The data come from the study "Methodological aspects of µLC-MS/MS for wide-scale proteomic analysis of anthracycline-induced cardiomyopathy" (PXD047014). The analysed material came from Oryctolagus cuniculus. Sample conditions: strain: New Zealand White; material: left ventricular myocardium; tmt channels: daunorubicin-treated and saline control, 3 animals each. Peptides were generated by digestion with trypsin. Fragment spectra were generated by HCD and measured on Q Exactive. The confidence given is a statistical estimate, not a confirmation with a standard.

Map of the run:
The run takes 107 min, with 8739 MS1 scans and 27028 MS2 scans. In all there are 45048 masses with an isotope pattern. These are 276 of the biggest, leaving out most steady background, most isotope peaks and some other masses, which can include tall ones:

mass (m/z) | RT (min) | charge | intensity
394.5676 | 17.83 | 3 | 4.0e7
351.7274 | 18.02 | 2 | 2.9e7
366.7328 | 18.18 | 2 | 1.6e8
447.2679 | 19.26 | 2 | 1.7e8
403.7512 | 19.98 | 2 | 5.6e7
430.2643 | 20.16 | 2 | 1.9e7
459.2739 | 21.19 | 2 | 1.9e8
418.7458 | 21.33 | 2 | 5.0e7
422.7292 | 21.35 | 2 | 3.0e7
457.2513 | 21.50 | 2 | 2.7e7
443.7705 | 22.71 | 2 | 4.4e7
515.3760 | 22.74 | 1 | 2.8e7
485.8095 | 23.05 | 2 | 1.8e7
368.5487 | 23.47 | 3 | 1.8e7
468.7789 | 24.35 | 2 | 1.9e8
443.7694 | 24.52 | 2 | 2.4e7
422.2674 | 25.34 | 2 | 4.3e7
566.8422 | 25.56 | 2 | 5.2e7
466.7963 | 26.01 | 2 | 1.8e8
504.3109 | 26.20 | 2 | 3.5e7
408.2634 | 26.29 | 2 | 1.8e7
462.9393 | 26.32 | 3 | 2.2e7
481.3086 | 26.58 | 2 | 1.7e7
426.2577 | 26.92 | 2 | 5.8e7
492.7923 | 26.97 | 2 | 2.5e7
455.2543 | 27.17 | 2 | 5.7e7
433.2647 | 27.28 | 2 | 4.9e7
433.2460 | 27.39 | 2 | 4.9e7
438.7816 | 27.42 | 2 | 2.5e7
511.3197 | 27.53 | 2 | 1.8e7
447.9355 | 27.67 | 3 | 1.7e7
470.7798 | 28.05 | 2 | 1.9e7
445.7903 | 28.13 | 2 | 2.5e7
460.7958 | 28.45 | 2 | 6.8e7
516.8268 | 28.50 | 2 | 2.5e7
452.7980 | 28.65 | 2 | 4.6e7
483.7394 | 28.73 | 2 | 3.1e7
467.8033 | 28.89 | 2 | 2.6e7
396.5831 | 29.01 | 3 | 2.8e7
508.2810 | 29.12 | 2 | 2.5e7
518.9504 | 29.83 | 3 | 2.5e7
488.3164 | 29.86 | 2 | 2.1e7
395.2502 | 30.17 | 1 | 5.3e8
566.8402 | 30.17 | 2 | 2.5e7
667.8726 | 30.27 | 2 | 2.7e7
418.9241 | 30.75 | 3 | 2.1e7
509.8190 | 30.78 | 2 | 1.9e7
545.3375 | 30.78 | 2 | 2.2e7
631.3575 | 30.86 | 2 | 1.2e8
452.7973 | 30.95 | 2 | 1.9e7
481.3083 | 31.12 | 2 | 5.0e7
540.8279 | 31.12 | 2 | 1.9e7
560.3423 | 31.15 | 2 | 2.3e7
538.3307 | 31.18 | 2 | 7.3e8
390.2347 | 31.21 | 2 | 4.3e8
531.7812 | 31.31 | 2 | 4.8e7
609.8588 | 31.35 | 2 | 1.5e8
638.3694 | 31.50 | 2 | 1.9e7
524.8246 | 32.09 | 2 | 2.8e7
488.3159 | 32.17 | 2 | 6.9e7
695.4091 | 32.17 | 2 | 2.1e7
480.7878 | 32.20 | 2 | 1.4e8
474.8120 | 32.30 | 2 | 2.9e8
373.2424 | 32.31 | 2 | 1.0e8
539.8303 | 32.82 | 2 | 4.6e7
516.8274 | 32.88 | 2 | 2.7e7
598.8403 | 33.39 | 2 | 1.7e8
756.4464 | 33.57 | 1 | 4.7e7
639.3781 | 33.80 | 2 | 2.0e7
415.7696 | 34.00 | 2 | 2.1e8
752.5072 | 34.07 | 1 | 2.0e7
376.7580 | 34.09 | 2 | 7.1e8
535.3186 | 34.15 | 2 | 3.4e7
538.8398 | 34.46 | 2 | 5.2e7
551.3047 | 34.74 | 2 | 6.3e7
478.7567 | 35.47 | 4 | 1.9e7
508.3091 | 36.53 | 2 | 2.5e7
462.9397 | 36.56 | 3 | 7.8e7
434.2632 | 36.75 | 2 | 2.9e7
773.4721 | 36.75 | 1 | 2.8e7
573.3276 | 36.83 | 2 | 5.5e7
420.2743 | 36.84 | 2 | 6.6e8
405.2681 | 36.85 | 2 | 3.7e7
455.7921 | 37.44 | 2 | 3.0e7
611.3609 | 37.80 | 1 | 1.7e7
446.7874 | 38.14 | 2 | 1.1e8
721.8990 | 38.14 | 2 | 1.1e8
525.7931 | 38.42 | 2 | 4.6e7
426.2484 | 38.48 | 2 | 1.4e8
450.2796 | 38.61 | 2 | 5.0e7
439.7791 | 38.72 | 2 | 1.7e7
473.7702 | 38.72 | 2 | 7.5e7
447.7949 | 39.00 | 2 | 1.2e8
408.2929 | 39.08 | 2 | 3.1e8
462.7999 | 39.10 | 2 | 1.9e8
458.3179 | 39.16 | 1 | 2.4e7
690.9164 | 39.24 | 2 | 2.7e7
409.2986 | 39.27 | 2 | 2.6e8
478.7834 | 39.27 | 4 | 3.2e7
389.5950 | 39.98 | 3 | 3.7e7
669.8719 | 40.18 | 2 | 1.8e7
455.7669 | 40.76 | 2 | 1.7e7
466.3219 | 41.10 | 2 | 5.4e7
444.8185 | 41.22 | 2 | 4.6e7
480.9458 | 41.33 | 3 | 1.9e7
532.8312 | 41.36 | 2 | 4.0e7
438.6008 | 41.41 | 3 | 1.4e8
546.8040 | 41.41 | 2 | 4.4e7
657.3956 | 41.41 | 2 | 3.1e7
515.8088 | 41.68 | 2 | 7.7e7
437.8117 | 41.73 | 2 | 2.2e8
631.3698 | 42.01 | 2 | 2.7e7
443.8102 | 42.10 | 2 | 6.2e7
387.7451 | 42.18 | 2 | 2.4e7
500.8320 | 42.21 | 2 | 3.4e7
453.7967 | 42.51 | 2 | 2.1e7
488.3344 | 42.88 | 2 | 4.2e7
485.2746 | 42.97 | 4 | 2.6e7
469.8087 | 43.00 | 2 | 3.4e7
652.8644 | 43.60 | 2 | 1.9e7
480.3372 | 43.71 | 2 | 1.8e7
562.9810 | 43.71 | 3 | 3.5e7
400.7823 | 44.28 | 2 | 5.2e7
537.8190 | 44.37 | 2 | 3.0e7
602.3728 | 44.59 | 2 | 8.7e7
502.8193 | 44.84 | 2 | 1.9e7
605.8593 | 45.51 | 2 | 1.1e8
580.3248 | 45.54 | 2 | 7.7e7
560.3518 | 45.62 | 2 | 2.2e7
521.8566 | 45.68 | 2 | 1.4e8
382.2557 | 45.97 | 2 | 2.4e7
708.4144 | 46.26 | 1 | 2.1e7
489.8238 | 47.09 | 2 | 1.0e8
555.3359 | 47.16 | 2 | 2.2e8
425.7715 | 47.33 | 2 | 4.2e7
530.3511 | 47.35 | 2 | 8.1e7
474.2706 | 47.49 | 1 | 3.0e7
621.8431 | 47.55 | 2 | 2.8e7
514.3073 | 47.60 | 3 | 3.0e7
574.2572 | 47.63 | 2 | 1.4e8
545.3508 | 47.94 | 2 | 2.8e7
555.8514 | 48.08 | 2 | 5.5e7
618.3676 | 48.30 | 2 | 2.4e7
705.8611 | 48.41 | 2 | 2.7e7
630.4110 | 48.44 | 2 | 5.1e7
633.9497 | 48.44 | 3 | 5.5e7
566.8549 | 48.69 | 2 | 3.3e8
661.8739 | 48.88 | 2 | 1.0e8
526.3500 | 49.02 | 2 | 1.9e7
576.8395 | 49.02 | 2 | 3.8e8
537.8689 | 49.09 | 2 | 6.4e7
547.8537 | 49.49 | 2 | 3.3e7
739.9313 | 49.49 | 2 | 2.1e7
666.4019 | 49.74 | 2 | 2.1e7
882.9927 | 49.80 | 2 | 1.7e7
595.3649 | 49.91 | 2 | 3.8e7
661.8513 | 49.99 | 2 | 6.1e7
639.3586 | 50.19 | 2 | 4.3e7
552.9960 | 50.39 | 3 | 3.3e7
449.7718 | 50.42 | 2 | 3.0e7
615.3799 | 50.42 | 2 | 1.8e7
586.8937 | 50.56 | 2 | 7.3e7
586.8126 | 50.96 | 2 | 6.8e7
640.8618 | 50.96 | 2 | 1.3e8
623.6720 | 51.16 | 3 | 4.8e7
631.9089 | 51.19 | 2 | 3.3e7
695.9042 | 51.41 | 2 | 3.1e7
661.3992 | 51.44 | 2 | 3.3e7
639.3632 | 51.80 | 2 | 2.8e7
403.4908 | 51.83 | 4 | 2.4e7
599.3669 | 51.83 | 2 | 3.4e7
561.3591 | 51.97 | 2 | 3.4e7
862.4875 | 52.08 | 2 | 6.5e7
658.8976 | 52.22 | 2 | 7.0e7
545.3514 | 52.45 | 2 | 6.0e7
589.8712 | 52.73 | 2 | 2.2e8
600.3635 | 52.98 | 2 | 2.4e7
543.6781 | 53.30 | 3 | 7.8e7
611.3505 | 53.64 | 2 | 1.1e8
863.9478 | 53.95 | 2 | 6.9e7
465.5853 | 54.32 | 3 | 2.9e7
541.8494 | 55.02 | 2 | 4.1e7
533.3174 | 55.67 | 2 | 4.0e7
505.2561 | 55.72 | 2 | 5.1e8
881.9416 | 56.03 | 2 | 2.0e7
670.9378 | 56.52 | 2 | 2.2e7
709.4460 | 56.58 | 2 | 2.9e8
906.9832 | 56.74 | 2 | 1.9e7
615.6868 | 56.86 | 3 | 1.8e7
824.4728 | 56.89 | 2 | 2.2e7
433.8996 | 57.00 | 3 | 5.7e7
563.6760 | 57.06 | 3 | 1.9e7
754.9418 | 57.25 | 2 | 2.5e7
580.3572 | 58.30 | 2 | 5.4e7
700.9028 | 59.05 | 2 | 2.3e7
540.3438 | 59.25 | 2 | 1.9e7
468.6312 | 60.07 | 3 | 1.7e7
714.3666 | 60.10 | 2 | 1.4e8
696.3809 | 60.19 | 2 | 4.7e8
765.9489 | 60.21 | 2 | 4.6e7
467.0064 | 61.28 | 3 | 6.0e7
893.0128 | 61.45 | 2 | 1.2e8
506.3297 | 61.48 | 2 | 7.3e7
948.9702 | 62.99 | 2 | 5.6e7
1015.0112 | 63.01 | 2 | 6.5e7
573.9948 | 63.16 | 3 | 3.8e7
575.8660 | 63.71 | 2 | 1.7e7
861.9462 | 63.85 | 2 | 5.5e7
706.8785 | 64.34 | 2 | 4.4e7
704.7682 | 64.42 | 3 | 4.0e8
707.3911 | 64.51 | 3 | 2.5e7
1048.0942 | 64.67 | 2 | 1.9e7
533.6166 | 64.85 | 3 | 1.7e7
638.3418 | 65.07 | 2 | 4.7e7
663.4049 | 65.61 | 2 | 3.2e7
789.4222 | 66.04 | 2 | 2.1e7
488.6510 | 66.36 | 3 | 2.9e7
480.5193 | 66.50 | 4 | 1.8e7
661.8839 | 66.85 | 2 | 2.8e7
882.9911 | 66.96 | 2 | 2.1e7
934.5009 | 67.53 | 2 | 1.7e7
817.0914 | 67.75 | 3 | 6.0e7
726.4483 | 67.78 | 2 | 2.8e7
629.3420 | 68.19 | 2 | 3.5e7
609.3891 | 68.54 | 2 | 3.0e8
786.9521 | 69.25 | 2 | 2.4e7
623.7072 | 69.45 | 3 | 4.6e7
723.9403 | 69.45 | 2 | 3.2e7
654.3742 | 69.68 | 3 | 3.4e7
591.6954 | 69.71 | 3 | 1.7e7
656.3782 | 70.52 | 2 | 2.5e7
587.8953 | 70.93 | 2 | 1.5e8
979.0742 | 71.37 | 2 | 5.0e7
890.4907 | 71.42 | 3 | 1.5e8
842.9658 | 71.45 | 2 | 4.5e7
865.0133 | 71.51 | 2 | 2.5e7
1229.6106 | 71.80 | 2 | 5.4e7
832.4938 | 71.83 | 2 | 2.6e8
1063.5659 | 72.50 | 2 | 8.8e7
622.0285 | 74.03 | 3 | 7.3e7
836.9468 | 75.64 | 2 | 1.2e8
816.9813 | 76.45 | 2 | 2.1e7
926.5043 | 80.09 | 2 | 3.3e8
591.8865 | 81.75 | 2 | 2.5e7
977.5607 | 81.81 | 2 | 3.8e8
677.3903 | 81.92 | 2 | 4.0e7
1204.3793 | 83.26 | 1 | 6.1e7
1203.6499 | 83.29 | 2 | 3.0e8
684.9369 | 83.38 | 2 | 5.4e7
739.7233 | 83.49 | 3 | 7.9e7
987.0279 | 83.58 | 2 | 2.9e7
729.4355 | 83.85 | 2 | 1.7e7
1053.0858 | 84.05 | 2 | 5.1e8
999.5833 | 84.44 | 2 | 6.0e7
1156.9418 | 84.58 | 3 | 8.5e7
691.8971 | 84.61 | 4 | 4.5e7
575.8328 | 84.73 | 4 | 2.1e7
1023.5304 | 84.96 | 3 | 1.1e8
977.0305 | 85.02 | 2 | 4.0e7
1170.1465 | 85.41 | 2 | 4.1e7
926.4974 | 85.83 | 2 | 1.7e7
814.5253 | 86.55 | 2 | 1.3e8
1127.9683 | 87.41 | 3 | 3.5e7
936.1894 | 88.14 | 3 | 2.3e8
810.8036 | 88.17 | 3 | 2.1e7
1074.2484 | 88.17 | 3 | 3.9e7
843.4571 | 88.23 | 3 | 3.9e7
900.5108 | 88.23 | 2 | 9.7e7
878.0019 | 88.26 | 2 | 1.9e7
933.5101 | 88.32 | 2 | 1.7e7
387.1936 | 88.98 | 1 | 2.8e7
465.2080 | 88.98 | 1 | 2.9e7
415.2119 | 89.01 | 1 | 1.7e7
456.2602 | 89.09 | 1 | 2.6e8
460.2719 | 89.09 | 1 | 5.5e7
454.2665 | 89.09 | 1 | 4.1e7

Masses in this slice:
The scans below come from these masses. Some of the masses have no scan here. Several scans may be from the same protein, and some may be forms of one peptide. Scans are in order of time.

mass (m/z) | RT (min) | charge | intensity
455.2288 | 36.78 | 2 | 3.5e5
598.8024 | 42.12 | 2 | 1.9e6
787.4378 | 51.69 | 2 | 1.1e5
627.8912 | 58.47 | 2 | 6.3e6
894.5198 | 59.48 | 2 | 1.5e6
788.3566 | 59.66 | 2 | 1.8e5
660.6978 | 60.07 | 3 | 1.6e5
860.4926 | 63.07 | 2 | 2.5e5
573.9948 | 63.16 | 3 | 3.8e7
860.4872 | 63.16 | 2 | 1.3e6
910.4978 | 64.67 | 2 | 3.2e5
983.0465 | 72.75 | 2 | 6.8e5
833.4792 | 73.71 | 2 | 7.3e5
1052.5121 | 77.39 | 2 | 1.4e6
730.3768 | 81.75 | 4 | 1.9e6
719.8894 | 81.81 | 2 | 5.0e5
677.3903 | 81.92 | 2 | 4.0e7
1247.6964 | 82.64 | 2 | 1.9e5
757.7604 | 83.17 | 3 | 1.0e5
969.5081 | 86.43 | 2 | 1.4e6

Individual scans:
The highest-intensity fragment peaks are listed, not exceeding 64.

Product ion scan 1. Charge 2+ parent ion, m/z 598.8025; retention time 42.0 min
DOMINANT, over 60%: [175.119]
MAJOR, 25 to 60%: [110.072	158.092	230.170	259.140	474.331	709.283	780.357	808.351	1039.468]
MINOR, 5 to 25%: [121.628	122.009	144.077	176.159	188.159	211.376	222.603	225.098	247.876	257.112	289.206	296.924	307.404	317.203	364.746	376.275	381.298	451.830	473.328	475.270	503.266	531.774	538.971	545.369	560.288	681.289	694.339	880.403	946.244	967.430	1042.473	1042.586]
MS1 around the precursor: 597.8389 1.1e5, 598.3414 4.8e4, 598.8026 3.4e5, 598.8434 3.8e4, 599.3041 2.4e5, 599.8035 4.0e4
Peak identities: y1 (175.119) | y6 (694.339) | y8 (880.403) | b1 (317.203) | b3 (503.266) | b4 (560.288) | b5 (709.283) | b6 (808.351) | y1-NH3 (158.092) | y2-NH3 (259.140) | a1 (289.206) | a3 (475.270) | a5 (681.289) | a6 (780.357) | tag ion (230.170)
Candidate peptides:
1. [+229.1629]-SGEGC[+45.9877]VITR | 98%
From: Acid ceramidase (ASAH1, A0A5F9DLS3)

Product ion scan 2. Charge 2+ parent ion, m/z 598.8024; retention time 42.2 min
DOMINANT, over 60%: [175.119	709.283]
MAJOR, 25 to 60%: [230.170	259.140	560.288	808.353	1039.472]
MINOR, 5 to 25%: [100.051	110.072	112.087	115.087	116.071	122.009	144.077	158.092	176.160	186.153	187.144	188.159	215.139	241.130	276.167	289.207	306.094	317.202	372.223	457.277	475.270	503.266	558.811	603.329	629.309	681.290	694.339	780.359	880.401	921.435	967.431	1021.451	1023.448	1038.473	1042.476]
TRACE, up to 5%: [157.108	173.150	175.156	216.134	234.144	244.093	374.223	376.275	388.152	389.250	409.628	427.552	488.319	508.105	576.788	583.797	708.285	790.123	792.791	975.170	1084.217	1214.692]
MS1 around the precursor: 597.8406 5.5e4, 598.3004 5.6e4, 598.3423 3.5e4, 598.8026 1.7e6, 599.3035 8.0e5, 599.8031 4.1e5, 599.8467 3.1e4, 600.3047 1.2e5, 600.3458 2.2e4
The same precursor as scan 1 and at about the same time. Recurring here: scan 1's b1, b3, b4, b5, b6, y1, y6 and y8.
Peak identities: y1 (175.119) | y2 (276.167) | y3 (389.250) | y4 (488.319) | y6 (694.339) | y8 (880.401) | b1 (317.202) | b2 (374.223) | b3 (503.266) | b4 (560.288) | b5 (709.283) | b6 (808.353) | b7 (921.435) | y1-H2O (157.108) | y1-NH3 (158.092) | y2-NH3 (259.140) | y3-NH3 (372.223) | a1 (289.207) | a3 (475.270) | a5 (681.290) | a6 (780.359) | internal IT-CO (187.144) | internal IT (215.139) | internal GEG (244.093) | internal GC[+45.9877]V (306.094) | imm. R-NH3 (112.087) | tag ion (230.170)
Candidate peptides:
1. [+229.1629]-SGEGC[+45.9877]VITR | 99%
From: Acid ceramidase (ASAH1, A0A5F9DLS3)

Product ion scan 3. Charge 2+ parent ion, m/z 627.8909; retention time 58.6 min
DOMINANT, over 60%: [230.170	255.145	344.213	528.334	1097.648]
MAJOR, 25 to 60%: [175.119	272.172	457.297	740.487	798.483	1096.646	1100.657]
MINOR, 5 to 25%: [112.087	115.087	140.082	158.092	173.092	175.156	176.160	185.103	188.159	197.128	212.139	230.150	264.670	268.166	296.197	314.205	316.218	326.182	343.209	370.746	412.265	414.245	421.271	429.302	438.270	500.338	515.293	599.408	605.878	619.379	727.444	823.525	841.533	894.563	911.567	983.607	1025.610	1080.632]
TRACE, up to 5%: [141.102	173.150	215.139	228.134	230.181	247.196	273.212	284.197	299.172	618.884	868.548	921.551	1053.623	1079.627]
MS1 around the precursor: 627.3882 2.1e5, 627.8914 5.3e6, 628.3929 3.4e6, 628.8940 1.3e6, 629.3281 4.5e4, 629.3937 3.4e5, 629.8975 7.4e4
Peak identities: y1 (175.119) | y2 (272.172) | y3 (343.209) | y4 (414.245) | y5 (515.293) | y7 (727.444) | y8 (798.483) | y9 (911.567) | b1 (344.213) | b2 (457.297) | b3 (528.334) | b5 (740.487) | b6 (841.533) | b8 (983.607) | y1-NH3 (158.092) | y2-NH3 (255.145) | y3-NH3 (326.182) | b6-H2O (823.525) | b7-H2O (894.563) | a1 (316.218) | a2 (429.302) | a3 (500.338) | p-H2O(2+) (618.884) | p-NH3(2+) (619.379) | internal TA (173.092) | internal LT-H2O (197.128) | internal LT (215.139) | internal LAV (284.197) | internal VLT-H2O (296.197) | internal VLT (314.205) | imm. R-NH3 (112.087) | tag ion (230.170)
Candidate peptides:
1. [+229.1629]-NLAVLTAAPR | 99%
From: Amine oxidase (AOC3, A0A5F9D990)

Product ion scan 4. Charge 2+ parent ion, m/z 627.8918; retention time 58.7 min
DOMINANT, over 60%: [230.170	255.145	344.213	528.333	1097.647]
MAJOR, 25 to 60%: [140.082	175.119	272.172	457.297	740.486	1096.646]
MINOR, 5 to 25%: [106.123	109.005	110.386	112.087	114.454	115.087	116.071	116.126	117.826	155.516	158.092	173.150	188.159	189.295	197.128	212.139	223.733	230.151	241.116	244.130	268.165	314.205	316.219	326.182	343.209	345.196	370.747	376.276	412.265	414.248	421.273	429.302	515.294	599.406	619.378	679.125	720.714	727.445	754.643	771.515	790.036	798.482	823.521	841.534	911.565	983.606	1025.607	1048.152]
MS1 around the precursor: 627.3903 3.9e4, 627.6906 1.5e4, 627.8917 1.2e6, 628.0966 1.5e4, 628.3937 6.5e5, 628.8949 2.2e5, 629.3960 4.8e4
The same precursor as scan 3 and at about the same time. The peaks in common include that scan's y1, y2, y3, y4, y5, y7, y8 and y9.
Peak identities: y1 (175.119) | y2 (272.172) | y3 (343.209) | y4 (414.248) | y5 (515.294) | y7 (727.445) | y8 (798.482) | y9 (911.565) | b1 (344.213) | b2 (457.297) | b3 (528.333) | b5 (740.486) | b6 (841.534) | b8 (983.606) | y1-NH3 (158.092) | y2-NH3 (255.145) | y3-NH3 (326.182) | b6-H2O (823.521) | a1 (316.219) | a2 (429.302) | p-NH3(2+) (619.378) | internal TAA (244.130) | internal VLT (314.205) | imm. R-NH3 (112.087) | tag ion (230.170)
Candidate peptides:
1. [+229.1629]-NLAVLTAAPR | 99%
From: Amine oxidase (AOC3, A0A5F9D990)

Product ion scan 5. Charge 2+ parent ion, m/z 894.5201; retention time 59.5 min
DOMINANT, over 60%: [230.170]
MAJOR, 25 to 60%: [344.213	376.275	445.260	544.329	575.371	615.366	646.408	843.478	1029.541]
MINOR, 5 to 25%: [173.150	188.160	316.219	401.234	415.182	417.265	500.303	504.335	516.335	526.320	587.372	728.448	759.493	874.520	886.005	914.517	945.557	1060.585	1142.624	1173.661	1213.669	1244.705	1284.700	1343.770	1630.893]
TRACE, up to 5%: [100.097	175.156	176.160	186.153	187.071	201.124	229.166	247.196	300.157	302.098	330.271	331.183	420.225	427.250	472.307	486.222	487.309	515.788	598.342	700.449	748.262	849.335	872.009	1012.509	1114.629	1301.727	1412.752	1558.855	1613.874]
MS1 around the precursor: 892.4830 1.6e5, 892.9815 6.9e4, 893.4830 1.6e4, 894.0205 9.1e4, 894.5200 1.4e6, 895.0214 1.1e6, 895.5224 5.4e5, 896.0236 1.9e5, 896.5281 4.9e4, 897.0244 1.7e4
Peak identities: y1 (376.275) | y2 (504.335) | y3 (575.371) | y4 (646.408) | y5 (759.493) | y6 (874.520) | y7 (945.557) | y8 (1060.585) | y9 (1173.661) | y10 (1244.705) | y11 (1343.770) | b1 (344.213) | b2 (445.260) | b3 (544.329) | b4 (615.366) | b5 (728.448) | b6 (843.478) | b7 (914.517) | b8 (1029.541) | b9 (1142.624) | b10 (1213.669) | b11 (1284.700) | b12 (1412.752) | y2-NH3 (487.309) | b2-H2O (427.250) | b3-H2O (526.320) | b4-NH3 (598.342) | b8-NH3 (1012.509) | a1 (316.219) | a2 (417.265) | a3 (516.335) | a4 (587.372) | a9 (1114.629) | p-NH3(2+) (886.005) | internal DA (187.071) | internal TV (201.124) | internal ALD (300.157) | internal DAD (302.098) | internal LDAD (415.182) | tag ion (230.170)
Candidate peptides:
1. [+229.1629]-NTVALDADIAAQK[+229.1629] | 99%
From: Very low-density lipoprotein receptor (VLDLR, P35953)

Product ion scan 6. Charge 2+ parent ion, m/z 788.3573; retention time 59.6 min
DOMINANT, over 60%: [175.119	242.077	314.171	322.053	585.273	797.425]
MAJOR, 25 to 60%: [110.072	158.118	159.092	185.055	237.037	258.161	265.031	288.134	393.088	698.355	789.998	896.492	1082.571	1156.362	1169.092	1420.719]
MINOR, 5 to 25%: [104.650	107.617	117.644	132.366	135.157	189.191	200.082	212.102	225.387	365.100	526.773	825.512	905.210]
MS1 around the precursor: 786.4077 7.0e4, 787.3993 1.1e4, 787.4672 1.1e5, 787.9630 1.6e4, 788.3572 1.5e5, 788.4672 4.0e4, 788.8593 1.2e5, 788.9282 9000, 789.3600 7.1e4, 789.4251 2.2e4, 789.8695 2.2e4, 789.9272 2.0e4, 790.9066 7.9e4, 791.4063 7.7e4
Peak identities: y1 (175.119) | y5 (585.273) | y6 (698.355) | y7 (797.425) | y8 (896.492) | y9 (1082.571) | b2 (265.031) | b3 (322.053) | b4 (393.088) | a2 (237.037) | internal TW (288.134) | imm. H (110.072) | imm. W (159.092)
Candidate peptides:
1. DC[+45.9877]GATWVVLGHSER | 99%
From: Triosephosphate isomerase (TPI1, P00939)

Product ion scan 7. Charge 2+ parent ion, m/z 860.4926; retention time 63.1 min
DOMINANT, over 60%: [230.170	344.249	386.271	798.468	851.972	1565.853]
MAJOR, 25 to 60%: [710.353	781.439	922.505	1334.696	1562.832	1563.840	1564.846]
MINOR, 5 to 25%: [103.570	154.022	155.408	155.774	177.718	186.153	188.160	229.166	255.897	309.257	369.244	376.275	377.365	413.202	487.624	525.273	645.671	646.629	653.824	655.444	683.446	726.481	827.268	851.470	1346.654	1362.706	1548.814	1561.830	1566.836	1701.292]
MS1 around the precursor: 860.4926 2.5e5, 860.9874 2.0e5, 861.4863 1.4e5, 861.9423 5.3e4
Peak identities: y1 (376.275) | y2 (525.273) | y4 (710.353) | y6 (922.505) | y10 (1334.696) | b1 (386.271) | b4 (683.446) | b5 (798.468) | b5-NH3 (781.439) | a4 (655.444) | p-NH3(2+) (851.972) | internal PSLD (413.202) | tag ion (230.170)
Candidate peptides:
1. [+229.1629]-RPSLDVIGQC[+45.9877]K[+229.1629] | 90%
From: Histidine-rich glycoprotein (HRG, Q28640)

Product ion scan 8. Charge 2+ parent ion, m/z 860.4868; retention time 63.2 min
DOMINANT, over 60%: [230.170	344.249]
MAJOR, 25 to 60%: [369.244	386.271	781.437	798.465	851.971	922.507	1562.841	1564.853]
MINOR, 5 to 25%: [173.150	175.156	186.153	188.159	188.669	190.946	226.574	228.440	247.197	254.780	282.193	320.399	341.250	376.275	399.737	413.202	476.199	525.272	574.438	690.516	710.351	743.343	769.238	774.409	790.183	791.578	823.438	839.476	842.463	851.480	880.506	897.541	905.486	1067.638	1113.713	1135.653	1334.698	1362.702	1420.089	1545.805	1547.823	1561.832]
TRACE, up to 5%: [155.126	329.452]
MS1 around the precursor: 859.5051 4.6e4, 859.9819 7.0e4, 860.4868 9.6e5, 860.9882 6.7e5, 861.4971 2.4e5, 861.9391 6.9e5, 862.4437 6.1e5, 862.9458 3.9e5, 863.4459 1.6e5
Same precursor as scan 7 and at about the same time. Recurring here: that scan's b1, b5, y1, y2, y4, y6 and y10.
Peak identities: y1 (376.275) | y2 (525.272) | y4 (710.351) | y5 (823.438) | y6 (922.507) | y10 (1334.698) | b1 (386.271) | b5 (798.465) | b5(2+) (399.737) | b6 (897.541) | b8 (1067.638) | b5-NH3 (781.437) | b6-NH3 (880.506) | p-H2O(2+) (851.480) | p-NH3(2+) (851.971) | internal PSLD (413.202) | tag ion (230.170)
Candidate peptides:
1. [+229.1629]-RPSLDVIGQC[+45.9877]K[+229.1629] | 99%
From: Histidine-rich glycoprotein (HRG, Q28640)

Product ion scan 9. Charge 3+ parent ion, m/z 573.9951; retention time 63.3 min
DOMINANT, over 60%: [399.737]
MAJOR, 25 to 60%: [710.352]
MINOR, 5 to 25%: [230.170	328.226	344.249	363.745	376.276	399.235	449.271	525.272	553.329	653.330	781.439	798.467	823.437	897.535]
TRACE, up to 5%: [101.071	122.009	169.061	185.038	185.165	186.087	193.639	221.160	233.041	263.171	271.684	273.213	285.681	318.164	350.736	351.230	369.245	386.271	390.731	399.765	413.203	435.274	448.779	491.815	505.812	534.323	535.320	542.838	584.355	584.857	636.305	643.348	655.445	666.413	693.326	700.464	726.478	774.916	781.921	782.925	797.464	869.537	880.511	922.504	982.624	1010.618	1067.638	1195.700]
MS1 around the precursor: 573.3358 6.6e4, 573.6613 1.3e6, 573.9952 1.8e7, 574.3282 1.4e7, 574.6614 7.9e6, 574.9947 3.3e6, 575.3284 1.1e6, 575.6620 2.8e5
The same neutral mass as scan 8, at another charge and at about the same time. The peaks in common include scan 8's b5(2+), b6, b8, y1, y2, y4, y5 and y6.
Peak identities: y1 (376.276) | y2 (525.272) | y3 (653.330) | y4 (710.352) | y5 (823.437) | y6 (922.504) | b1 (386.271) | b1(2+) (193.639) | b3(2+) (285.681) | b5 (798.467) | b5(2+) (399.737) | b6 (897.535) | b6(2+) (449.271) | b7 (1010.618) | b7(2+) (505.812) | b8 (1067.638) | b8(2+) (534.323) | b9 (1195.700) | y3-NH3 (636.305) | y4-NH3 (693.326) | b3-NH3 (553.329) | b4-NH3 (666.413) | b5-NH3 (781.439) | b5-H2O(2+) (390.731) | b6-NH3 (880.511) | a6 (869.537) | a7 (982.624) | internal GQ (186.087) | internal PSLD (413.203) | imm. Q (101.071) | tag ion (230.170)
Candidate peptides:
1. [+229.1629]-RPSLDVIGQC[+45.9877]K[+229.1629] | 99%
From: Histidine-rich glycoprotein (HRG, Q28640)

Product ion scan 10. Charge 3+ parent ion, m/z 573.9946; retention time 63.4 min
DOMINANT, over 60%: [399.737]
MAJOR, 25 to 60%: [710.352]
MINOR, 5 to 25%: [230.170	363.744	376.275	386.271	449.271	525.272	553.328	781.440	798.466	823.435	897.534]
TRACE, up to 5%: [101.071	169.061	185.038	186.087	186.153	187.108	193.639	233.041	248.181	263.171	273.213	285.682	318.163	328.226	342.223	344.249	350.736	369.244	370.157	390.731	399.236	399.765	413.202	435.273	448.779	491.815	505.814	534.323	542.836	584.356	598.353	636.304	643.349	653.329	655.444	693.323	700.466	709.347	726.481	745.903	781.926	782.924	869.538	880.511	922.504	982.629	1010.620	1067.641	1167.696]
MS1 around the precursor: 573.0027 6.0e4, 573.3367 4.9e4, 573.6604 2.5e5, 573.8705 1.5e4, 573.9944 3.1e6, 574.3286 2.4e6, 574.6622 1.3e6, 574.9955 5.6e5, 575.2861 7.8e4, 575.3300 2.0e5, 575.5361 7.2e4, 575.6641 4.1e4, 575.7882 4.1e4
The same precursor as scan 9 and at about the same time. The peaks in common include that scan's b8, b8(2+), y1, y2, y3, y4, y5 and y6.
Peak identities: y1 (376.275) | y2 (525.272) | y3 (653.329) | y4 (710.352) | y5 (823.435) | y6 (922.504) | b1 (386.271) | b1(2+) (193.639) | b3(2+) (285.682) | b4(2+) (342.223) | b5 (798.466) | b5(2+) (399.737) | b6 (897.534) | b6(2+) (449.271) | b7 (1010.620) | b7(2+) (505.814) | b8 (1067.641) | b8(2+) (534.323) | b9(2+) (598.353) | y3-NH3 (636.304) | y4-NH3 (693.323) | b3-NH3 (553.328) | b5-NH3 (781.440) | b5-H2O(2+) (390.731) | b6-NH3 (880.511) | a6 (869.538) | a7 (982.629) | internal GQ (186.087) | internal PSLD (413.202) | imm. Q (101.071) | tag ion (230.170)
Candidate peptides:
1. [+229.1629]-RPSLDVIGQC[+45.9877]K[+229.1629] | 99%
From: Histidine-rich glycoprotein (HRG, Q28640)

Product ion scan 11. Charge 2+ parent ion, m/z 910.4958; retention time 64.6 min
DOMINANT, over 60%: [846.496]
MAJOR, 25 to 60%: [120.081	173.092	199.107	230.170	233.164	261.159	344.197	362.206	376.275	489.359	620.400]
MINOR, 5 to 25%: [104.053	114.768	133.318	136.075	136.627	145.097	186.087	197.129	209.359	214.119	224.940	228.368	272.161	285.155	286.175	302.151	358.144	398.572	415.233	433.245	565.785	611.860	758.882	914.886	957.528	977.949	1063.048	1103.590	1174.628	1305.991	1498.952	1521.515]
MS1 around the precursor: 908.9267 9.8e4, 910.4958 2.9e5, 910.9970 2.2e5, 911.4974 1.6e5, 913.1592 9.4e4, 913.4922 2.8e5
Peak identities: y1 (376.275) | y2 (489.359) | y3 (620.400) | y5 (846.496) | y7 (1103.590) | y8 (1174.628) | b2 (261.159) | b3 (362.206) | b4 (433.245) | y6-NH3 (957.528) | b3-H2O (344.197) | b4-H2O (415.233) | a2 (233.164) | internal TA-CO (145.097) | internal TA (173.092) | internal NA (186.087) | internal VN (214.119) | internal TAV (272.161) | internal AVN (285.155) | internal LTA (286.175) | internal PEM (358.144) | imm. M (104.053) | imm. F (120.081) | tag ion (230.170)
Candidate peptides:
1. FLTAVNAEQPEMLK[+229.1629] | 99%
From: Glutathione S-transferase kappa 1 (GSTK1, U3KN22)

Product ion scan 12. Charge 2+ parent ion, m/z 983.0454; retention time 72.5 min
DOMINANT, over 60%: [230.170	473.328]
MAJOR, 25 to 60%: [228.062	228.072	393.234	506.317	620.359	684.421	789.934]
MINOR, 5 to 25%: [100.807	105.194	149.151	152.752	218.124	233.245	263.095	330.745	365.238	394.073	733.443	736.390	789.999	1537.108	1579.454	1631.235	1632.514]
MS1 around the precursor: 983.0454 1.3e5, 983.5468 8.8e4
Peak identities: y2 (473.328) | y4 (684.421) | b1 (393.234) | b2 (506.317) | b3 (620.359) | b4 (733.443) | a1 (365.238) | tag ion (230.170)
Candidate peptides:
1. [+229.1629]-YLNIFGESQPNPK[+229.1629] | 99%
From: Solute carrier family 25 member 13 (SLC25A13, A0A5F9DCH7)

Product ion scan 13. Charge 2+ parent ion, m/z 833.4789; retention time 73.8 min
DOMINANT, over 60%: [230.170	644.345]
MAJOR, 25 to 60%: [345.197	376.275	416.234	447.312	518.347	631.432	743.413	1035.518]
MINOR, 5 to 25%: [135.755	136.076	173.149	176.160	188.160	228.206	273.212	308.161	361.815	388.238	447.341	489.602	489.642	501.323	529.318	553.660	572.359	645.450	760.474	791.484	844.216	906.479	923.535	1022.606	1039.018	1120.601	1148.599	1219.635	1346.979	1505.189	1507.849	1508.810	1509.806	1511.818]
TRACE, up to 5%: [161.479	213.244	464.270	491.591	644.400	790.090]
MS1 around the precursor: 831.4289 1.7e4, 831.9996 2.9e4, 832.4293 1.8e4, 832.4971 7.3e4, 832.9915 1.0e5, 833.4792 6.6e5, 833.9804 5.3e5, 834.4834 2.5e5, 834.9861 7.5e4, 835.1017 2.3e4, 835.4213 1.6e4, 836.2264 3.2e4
Peak identities: y1 (376.275) | y2 (447.312) | y3 (518.347) | y4 (631.432) | y5 (760.474) | y6 (923.535) | y7 (1022.606) | b1 (345.197) | b2 (416.234) | b3 (529.318) | b4 (644.345) | b5 (743.413) | b6 (906.479) | b7 (1035.518) | b8 (1148.599) | b9 (1219.635) | y8-NH3 (1120.601) | a2 (388.238) | a3 (501.323) | imm. Y (136.076) | tag ion (230.170)
Candidate peptides:
1. [+229.1629]-DALDVYELAAK[+229.1629] | 99%
From: Acid ceramidase (ASAH1, A0A5F9DLS3)

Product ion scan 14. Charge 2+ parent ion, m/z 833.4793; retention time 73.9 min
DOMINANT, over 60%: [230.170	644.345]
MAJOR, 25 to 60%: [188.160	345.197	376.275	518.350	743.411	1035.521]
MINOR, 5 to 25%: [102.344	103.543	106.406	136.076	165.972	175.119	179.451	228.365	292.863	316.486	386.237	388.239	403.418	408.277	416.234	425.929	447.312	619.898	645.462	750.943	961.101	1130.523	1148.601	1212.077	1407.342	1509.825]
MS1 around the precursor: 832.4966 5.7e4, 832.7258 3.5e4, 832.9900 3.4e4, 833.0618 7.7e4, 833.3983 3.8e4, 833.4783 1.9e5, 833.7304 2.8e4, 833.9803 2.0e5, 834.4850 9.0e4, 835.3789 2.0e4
Same precursor as scan 13 and at about the same time. Recurring here: scan 13's b2, b4, b5, b7, b8, y1, y2 and y3.
Peak identities: y1 (376.275) | y2 (447.312) | y3 (518.350) | b1 (345.197) | b2 (416.234) | b4 (644.345) | b5 (743.411) | b7 (1035.521) | b8 (1148.601) | a2 (388.239) | imm. Y (136.076) | tag ion (230.170)
Candidate peptides:
1. [+229.1629]-DALDVYELAAK[+229.1629] | 99%
From: Acid ceramidase (ASAH1, A0A5F9DLS3)

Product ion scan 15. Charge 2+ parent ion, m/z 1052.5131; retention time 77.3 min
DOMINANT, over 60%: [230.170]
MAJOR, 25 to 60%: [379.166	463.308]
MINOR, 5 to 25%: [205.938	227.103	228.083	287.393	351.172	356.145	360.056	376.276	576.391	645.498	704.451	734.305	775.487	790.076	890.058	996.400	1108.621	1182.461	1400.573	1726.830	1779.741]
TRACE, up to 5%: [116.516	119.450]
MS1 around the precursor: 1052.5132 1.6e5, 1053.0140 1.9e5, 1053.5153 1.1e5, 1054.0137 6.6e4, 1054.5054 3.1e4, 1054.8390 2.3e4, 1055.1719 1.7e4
Peak identities: y1 (376.276) | y2 (463.308) | y3 (576.391) | y4 (704.451) | y5 (775.487) | y8 (1108.621) | b1 (379.166) | b4 (734.305) | b6 (996.400) | b8 (1182.461) | b10 (1400.573) | a1 (351.172) | internal PE (227.103) | internal PEE (356.145) | tag ion (230.170)
Candidate peptides:
1. [+229.1629]-C[+45.9877]PEEFN[+0.9840]GEFAQLSK[+229.1629] | 99%
From: Histidine-rich glycoprotein (HRG, Q28640)

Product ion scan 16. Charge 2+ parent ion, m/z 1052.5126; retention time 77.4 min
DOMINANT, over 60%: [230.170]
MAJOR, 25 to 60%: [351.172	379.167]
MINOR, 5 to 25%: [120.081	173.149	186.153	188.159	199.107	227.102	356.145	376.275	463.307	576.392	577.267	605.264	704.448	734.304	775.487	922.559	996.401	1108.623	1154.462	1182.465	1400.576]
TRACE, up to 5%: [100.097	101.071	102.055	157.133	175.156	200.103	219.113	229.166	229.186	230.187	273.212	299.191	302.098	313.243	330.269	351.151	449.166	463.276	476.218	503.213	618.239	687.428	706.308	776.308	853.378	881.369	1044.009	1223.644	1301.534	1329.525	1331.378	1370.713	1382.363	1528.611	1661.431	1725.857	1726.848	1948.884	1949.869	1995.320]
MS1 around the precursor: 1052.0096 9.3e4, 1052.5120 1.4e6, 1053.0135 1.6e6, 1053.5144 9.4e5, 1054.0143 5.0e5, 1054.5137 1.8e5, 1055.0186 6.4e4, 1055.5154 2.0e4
The same precursor as scan 15 and at about the same time. Recurring here: scan 15's b8, b10, y1, y2, y3, y4, y5 and y8.
Peak identities: y1 (376.275) | y2 (463.307) | y3 (576.392) | y4 (704.448) | y5 (775.487) | y6 (922.559) | y8 (1108.623) | y9 (1223.644) | y10 (1370.713) | y13 (1725.857) | b1 (379.167) | b2 (476.218) | b3 (605.264) | b4 (734.304) | b5 (881.369) | b6 (996.401) | b8 (1182.465) | b9 (1329.525) | b10 (1400.576) | b11 (1528.611) | y4-NH3 (687.428) | a1 (351.172) | a3 (577.267) | a4 (706.308) | a5 (853.378) | a8 (1154.462) | a9 (1301.534) | p-NH3(2+) (1044.009) | internal PE-CO (199.107) | internal AQ (200.103) | internal FA (219.113) | internal PE (227.102) | internal N[+0.9840]GE (302.098) | internal PEE (356.145) | internal EFN[+0.9840]G (449.166) | internal PEEF (503.213) | internal PEEFN[+0.9840] (618.239) | imm. Q (101.071) | imm. E (102.055) | imm. F (120.081) | tag ion (230.170) | y13 13C (1726.848)
Candidate peptides:
1. [+229.1629]-C[+45.9877]PEEFN[+0.9840]GEFAQLSK[+229.1629] | 99%
From: Histidine-rich glycoprotein (HRG, Q28640)

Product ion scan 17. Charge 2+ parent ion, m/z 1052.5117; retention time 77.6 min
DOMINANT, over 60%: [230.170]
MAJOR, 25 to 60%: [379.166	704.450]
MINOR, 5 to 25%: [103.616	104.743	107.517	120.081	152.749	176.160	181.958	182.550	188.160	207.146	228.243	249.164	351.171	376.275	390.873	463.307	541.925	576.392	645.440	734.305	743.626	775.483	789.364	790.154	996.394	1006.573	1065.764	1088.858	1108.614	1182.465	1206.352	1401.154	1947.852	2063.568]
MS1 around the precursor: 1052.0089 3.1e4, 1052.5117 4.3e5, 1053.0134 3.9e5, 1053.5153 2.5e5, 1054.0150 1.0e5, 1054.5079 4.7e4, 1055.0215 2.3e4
Same precursor as scan 16 and at about the same time. The peaks in common include scan 16's b6, b8, y1, y2, y3, y4, y5 and y8.
Peak identities: y1 (376.275) | y2 (463.307) | y3 (576.392) | y4 (704.450) | y5 (775.483) | y8 (1108.614) | b1 (379.166) | b4 (734.305) | b6 (996.394) | b8 (1182.465) | a1 (351.171) | imm. F (120.081) | tag ion (230.170)
Candidate peptides:
1. [+229.1629]-C[+45.9877]PEEFN[+0.9840]GEFAQLSK[+229.1629] | 90%
From: Histidine-rich glycoprotein (HRG, Q28640)

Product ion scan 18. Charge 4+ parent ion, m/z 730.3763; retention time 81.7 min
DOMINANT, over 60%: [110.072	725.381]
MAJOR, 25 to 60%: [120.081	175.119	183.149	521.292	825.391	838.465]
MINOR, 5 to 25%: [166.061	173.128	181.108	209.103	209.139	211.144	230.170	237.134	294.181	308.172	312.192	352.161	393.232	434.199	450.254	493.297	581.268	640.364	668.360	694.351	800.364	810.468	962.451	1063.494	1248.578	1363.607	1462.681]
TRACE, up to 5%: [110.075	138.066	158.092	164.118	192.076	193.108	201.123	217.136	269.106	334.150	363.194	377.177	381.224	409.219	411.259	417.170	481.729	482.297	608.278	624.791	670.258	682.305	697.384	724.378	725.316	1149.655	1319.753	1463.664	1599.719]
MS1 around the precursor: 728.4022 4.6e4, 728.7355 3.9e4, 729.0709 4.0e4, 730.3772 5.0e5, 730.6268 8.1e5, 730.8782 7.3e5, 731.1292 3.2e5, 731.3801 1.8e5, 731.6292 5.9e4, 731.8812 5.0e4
Peak identities: y1 (175.119) | y3 (377.177) | y4 (434.199) | y5 (581.268) | y6 (694.351) | y7 (825.391) | y8 (962.451) | y8(2+) (481.729) | y9 (1063.494) | y11 (1248.578) | y11(2+) (624.791) | y12 (1363.607) | y12(2+) (682.305) | y13 (1462.681) | y14 (1599.719) | y14(2+) (800.364) | b1 (393.232) | b2 (450.254) | b3 (521.292) | b4 (668.360) | b5 (725.381) | b6 (838.465) | b9 (1149.655) | b11 (1319.753) | y1-NH3 (158.092) | y4-NH3 (417.170) | a3 (493.297) | a4 (640.364) | a5 (697.384) | a6 (810.468) | internal TV-CO (173.128) | internal AH-CO (181.108) | internal LP-CO (183.149) | internal TV (201.123) | internal AH (209.103) | internal HV-CO (209.139) | internal LP (211.144) | internal HV (237.134) | internal HM (269.106) | internal PIT-H2O (294.181) | internal VAH (308.172) | internal PIT (312.192) | internal HVD (352.161) | internal TVAH (409.219) | internal PITV (411.259) | internal PITVA (482.297) | imm. H (110.072) | imm. F (120.081) | tag ion (230.170)
Candidate peptides:
1. [+229.1629]-YGAFGLPITVAHVDGQTHMLFGSDR | 99%
From: Glutathione S-transferase kappa 1 (GSTK1, U3KN22)

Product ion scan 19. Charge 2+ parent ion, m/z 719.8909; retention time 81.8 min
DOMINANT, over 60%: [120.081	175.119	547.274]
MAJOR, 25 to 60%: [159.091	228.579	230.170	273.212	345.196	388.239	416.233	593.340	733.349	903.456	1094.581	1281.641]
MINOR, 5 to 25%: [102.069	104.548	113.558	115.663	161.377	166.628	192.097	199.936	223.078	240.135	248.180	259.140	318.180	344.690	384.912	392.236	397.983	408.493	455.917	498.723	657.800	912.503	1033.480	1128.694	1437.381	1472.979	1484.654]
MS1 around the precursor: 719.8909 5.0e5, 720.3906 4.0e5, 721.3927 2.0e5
Peak identities: y1 (175.119) | y5 (593.340) | y9 (1094.581) | b1 (345.196) | b2 (416.233) | b3 (547.274) | b4 (733.349) | b6 (903.456) | y2-NH3 (259.140) | a2 (388.239) | internal IGF (318.180) | imm. F (120.081) | imm. W (159.091) | tag ion (230.170)
Candidate peptides:
1. [+229.1629]-DAMWIGFITR | 99%
From: Acid ceramidase (ASAH1, A0A5F9DLS3)

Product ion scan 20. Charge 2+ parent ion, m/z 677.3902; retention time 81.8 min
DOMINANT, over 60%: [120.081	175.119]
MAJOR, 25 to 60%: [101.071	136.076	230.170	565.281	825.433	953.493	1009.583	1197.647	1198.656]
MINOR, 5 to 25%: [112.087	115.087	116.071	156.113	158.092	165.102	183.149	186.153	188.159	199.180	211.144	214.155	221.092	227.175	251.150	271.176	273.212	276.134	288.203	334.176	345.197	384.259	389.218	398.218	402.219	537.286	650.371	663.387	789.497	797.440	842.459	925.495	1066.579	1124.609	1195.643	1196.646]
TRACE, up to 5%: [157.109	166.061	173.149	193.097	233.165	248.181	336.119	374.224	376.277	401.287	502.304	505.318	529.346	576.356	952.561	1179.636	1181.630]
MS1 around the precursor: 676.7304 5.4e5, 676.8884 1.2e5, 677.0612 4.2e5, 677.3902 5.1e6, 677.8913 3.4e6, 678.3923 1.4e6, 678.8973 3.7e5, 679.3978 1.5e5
Peak identities: y1 (175.119) | y2 (288.203) | y3 (401.287) | y4 (529.346) | y6 (789.497) | y7 (952.561) | y8 (1009.583) | b1 (345.197) | b2 (402.219) | b3 (565.281) | b5 (825.433) | b6 (953.493) | b7 (1066.579) | y1-H2O (157.109) | y1-NH3 (158.092) | y2-NH3 (271.176) | y3-NH3 (384.259) | a2 (374.224) | a3 (537.286) | a5 (797.440) | a6 (925.495) | internal GY-CO (193.097) | internal LL-CO (199.180) | internal GY (221.092) | internal LL (227.175) | internal FQ (276.134) | internal GYL (334.176) | internal LFQ (389.218) | internal LFQL (502.304) | imm. Q (101.071) | imm. R-NH3 (112.087) | imm. F (120.081) | imm. Y (136.076) | tag ion (230.170)
Candidate peptides:
1. [+229.1629]-DGYLFQLLR | 99%
From: Histidine-rich glycoprotein (HRG, Q28640)

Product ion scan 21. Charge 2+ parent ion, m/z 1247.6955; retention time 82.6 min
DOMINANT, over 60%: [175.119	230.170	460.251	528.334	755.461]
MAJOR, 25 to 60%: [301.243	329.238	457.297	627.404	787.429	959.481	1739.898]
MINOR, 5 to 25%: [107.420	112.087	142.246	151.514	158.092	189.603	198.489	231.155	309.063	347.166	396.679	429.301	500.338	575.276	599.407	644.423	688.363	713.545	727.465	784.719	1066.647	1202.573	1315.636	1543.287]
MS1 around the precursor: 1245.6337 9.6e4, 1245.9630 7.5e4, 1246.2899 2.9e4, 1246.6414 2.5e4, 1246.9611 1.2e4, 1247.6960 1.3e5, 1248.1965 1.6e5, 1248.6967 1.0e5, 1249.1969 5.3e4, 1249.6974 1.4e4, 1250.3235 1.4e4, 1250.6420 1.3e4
Peak identities: y1 (175.119) | y3 (347.166) | y4 (460.251) | y5 (575.276) | y6 (688.363) | y7 (787.429) | y9 (959.481) | y11 (1202.573) | y12 (1315.636) | y16 (1739.898) | b1 (329.238) | b2 (457.297) | b3 (528.334) | b4 (627.404) | b5 (755.461) | b8 (1066.647) | y1-NH3 (158.092) | a1 (301.243) | a2 (429.301) | a3 (500.338) | a4 (599.407) | a5 (727.465) | imm. R-NH3 (112.087) | tag ion (230.170)
Candidate peptides:
1. [+229.1629]-VQAVQPTLILQDGDVIDLGDR | 99%
From: Metallo-beta-lactamase domain containing 2 (MBLAC2, G1U3G4)

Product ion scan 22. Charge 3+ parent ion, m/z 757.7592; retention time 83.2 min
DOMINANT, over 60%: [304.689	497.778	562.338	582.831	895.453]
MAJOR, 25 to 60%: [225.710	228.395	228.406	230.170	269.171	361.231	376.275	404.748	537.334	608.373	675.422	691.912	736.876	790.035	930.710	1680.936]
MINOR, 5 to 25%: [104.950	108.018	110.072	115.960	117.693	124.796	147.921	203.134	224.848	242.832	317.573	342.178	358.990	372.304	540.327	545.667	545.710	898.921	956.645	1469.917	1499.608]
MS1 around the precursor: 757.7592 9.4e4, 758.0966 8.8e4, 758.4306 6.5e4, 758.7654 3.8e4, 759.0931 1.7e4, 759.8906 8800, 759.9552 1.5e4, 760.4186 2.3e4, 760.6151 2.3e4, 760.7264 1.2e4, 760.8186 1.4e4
Peak identities: y1 (376.275) | y3 (562.338) | y4 (675.422) | y6 (895.453) | b3 (537.334) | b3(2+) (269.171) | b4 (608.373) | b4(2+) (304.689) | b5(2+) (361.231) | b6(2+) (404.748) | b8(2+) (497.778) | b10(2+) (582.831) | imm. H (110.072) | tag ion (230.170)
Candidate peptides:
1. [+229.1629]-VAHALSEGLGVIAC[+45.9877]IGEK[+229.1629] | 99%
From: Triosephosphate isomerase (TPI1, P00939)

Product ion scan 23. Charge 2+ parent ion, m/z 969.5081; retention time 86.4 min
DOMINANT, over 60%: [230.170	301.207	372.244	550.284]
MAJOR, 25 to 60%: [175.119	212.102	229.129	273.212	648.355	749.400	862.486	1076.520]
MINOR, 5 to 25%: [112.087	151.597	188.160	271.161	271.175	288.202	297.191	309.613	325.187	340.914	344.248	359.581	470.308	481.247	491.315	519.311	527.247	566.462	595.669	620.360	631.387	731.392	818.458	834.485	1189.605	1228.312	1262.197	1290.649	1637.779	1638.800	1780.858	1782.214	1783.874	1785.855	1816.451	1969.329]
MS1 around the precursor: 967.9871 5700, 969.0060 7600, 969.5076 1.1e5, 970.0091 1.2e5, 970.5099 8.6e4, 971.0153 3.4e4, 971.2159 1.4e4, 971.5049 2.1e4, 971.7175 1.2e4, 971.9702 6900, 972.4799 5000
Peak identities: y1 (175.119) | y2 (288.202) | y4 (550.284) | y9 (1076.520) | y10 (1189.605) | y11 (1290.649) | b1 (301.207) | b2 (372.244) | b3 (519.311) | b4 (648.355) | b5 (749.400) | b6 (862.486) | y2-NH3 (271.175) | b5-H2O (731.392) | a1 (273.212) | a2 (344.248) | a3 (491.315) | a4 (620.360) | a6 (834.485) | internal PN (212.102) | internal LPN (325.187) | internal PNISD (527.247) | imm. R-NH3 (112.087) | tag ion (230.170)
Candidate peptides:
1. [+229.1629]-AAFETLPNISDLC[+45.9877]LR | 99%
From: Mitochondrial fission regulator (MTFR1L, G1SHL2)

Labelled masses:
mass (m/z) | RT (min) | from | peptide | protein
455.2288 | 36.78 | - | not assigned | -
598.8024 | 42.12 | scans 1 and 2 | [+229.1629]-SGEGC[+45.9877]VITR | ASAH1
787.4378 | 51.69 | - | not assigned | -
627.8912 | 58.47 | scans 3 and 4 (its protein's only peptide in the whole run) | [+229.1629]-NLAVLTAAPR | AOC3 (rests on one peptide)
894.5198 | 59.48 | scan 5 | [+229.1629]-NTVALDADIAAQK[+229.1629] | VLDLR
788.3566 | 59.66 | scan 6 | DC[+45.9877]GATWVVLGHSER | TPI1
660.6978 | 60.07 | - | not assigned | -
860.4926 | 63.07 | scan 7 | [+229.1629]-RPSLDVIGQC[+45.9877]K[+229.1629] | HRG
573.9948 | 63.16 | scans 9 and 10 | [+229.1629]-RPSLDVIGQC[+45.9877]K[+229.1629] | HRG
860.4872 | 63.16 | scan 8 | [+229.1629]-RPSLDVIGQC[+45.9877]K[+229.1629] | HRG
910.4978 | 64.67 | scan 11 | FLTAVNAEQPEMLK[+229.1629] | GSTK1
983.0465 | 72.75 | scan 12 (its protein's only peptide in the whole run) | [+229.1629]-YLNIFGESQPNPK[+229.1629] | SLC25A13 (rests on one peptide)
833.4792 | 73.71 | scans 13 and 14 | [+229.1629]-DALDVYELAAK[+229.1629] | ASAH1
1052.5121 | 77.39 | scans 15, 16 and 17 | [+229.1629]-C[+45.9877]PEEFN[+0.9840]GEFAQLSK[+229.1629] | HRG
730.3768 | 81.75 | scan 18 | [+229.1629]-YGAFGLPITVAHVDGQTHMLFGSDR | GSTK1
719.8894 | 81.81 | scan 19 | [+229.1629]-DAMWIGFITR | ASAH1
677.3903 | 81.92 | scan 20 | [+229.1629]-DGYLFQLLR | HRG
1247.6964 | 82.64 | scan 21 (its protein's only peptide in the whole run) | [+229.1629]-VQAVQPTLILQDGDVIDLGDR | MBLAC2 (rests on one peptide)
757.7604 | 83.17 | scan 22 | [+229.1629]-VAHALSEGLGVIAC[+45.9877]IGEK[+229.1629] | TPI1
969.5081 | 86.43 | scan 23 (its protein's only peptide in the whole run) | [+229.1629]-AAFETLPNISDLC[+45.9877]LR | MTFR1L (rests on one peptide)

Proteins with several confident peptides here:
- Scans 1, 2, 13, 14 and 19: 3 peptides of Acid ceramidase (ASAH1, A0A5F9DLS3). These scans cover residues 246-255, 289-297 and 301-311 of its 412 residues.
- Scans 6 and 22: 2 peptides of Triosephosphate isomerase (TPI1, P00939). These scans cover residues 86-99 and 114-131 of its 249 residues.
- Scans 7, 8, 9, 10, 15, 16, 17 and 20: 3 peptides of Histidine-rich glycoprotein (HRG, Q28640). These scans cover residues 34-42, 86-96 and 505-518 of its 526 residues.
- Scans 11 and 18: 2 peptides of Glutathione S-transferase kappa 1 (GSTK1, U3KN22). These scans cover residues 232-245 and 308-332 of its 354 residues.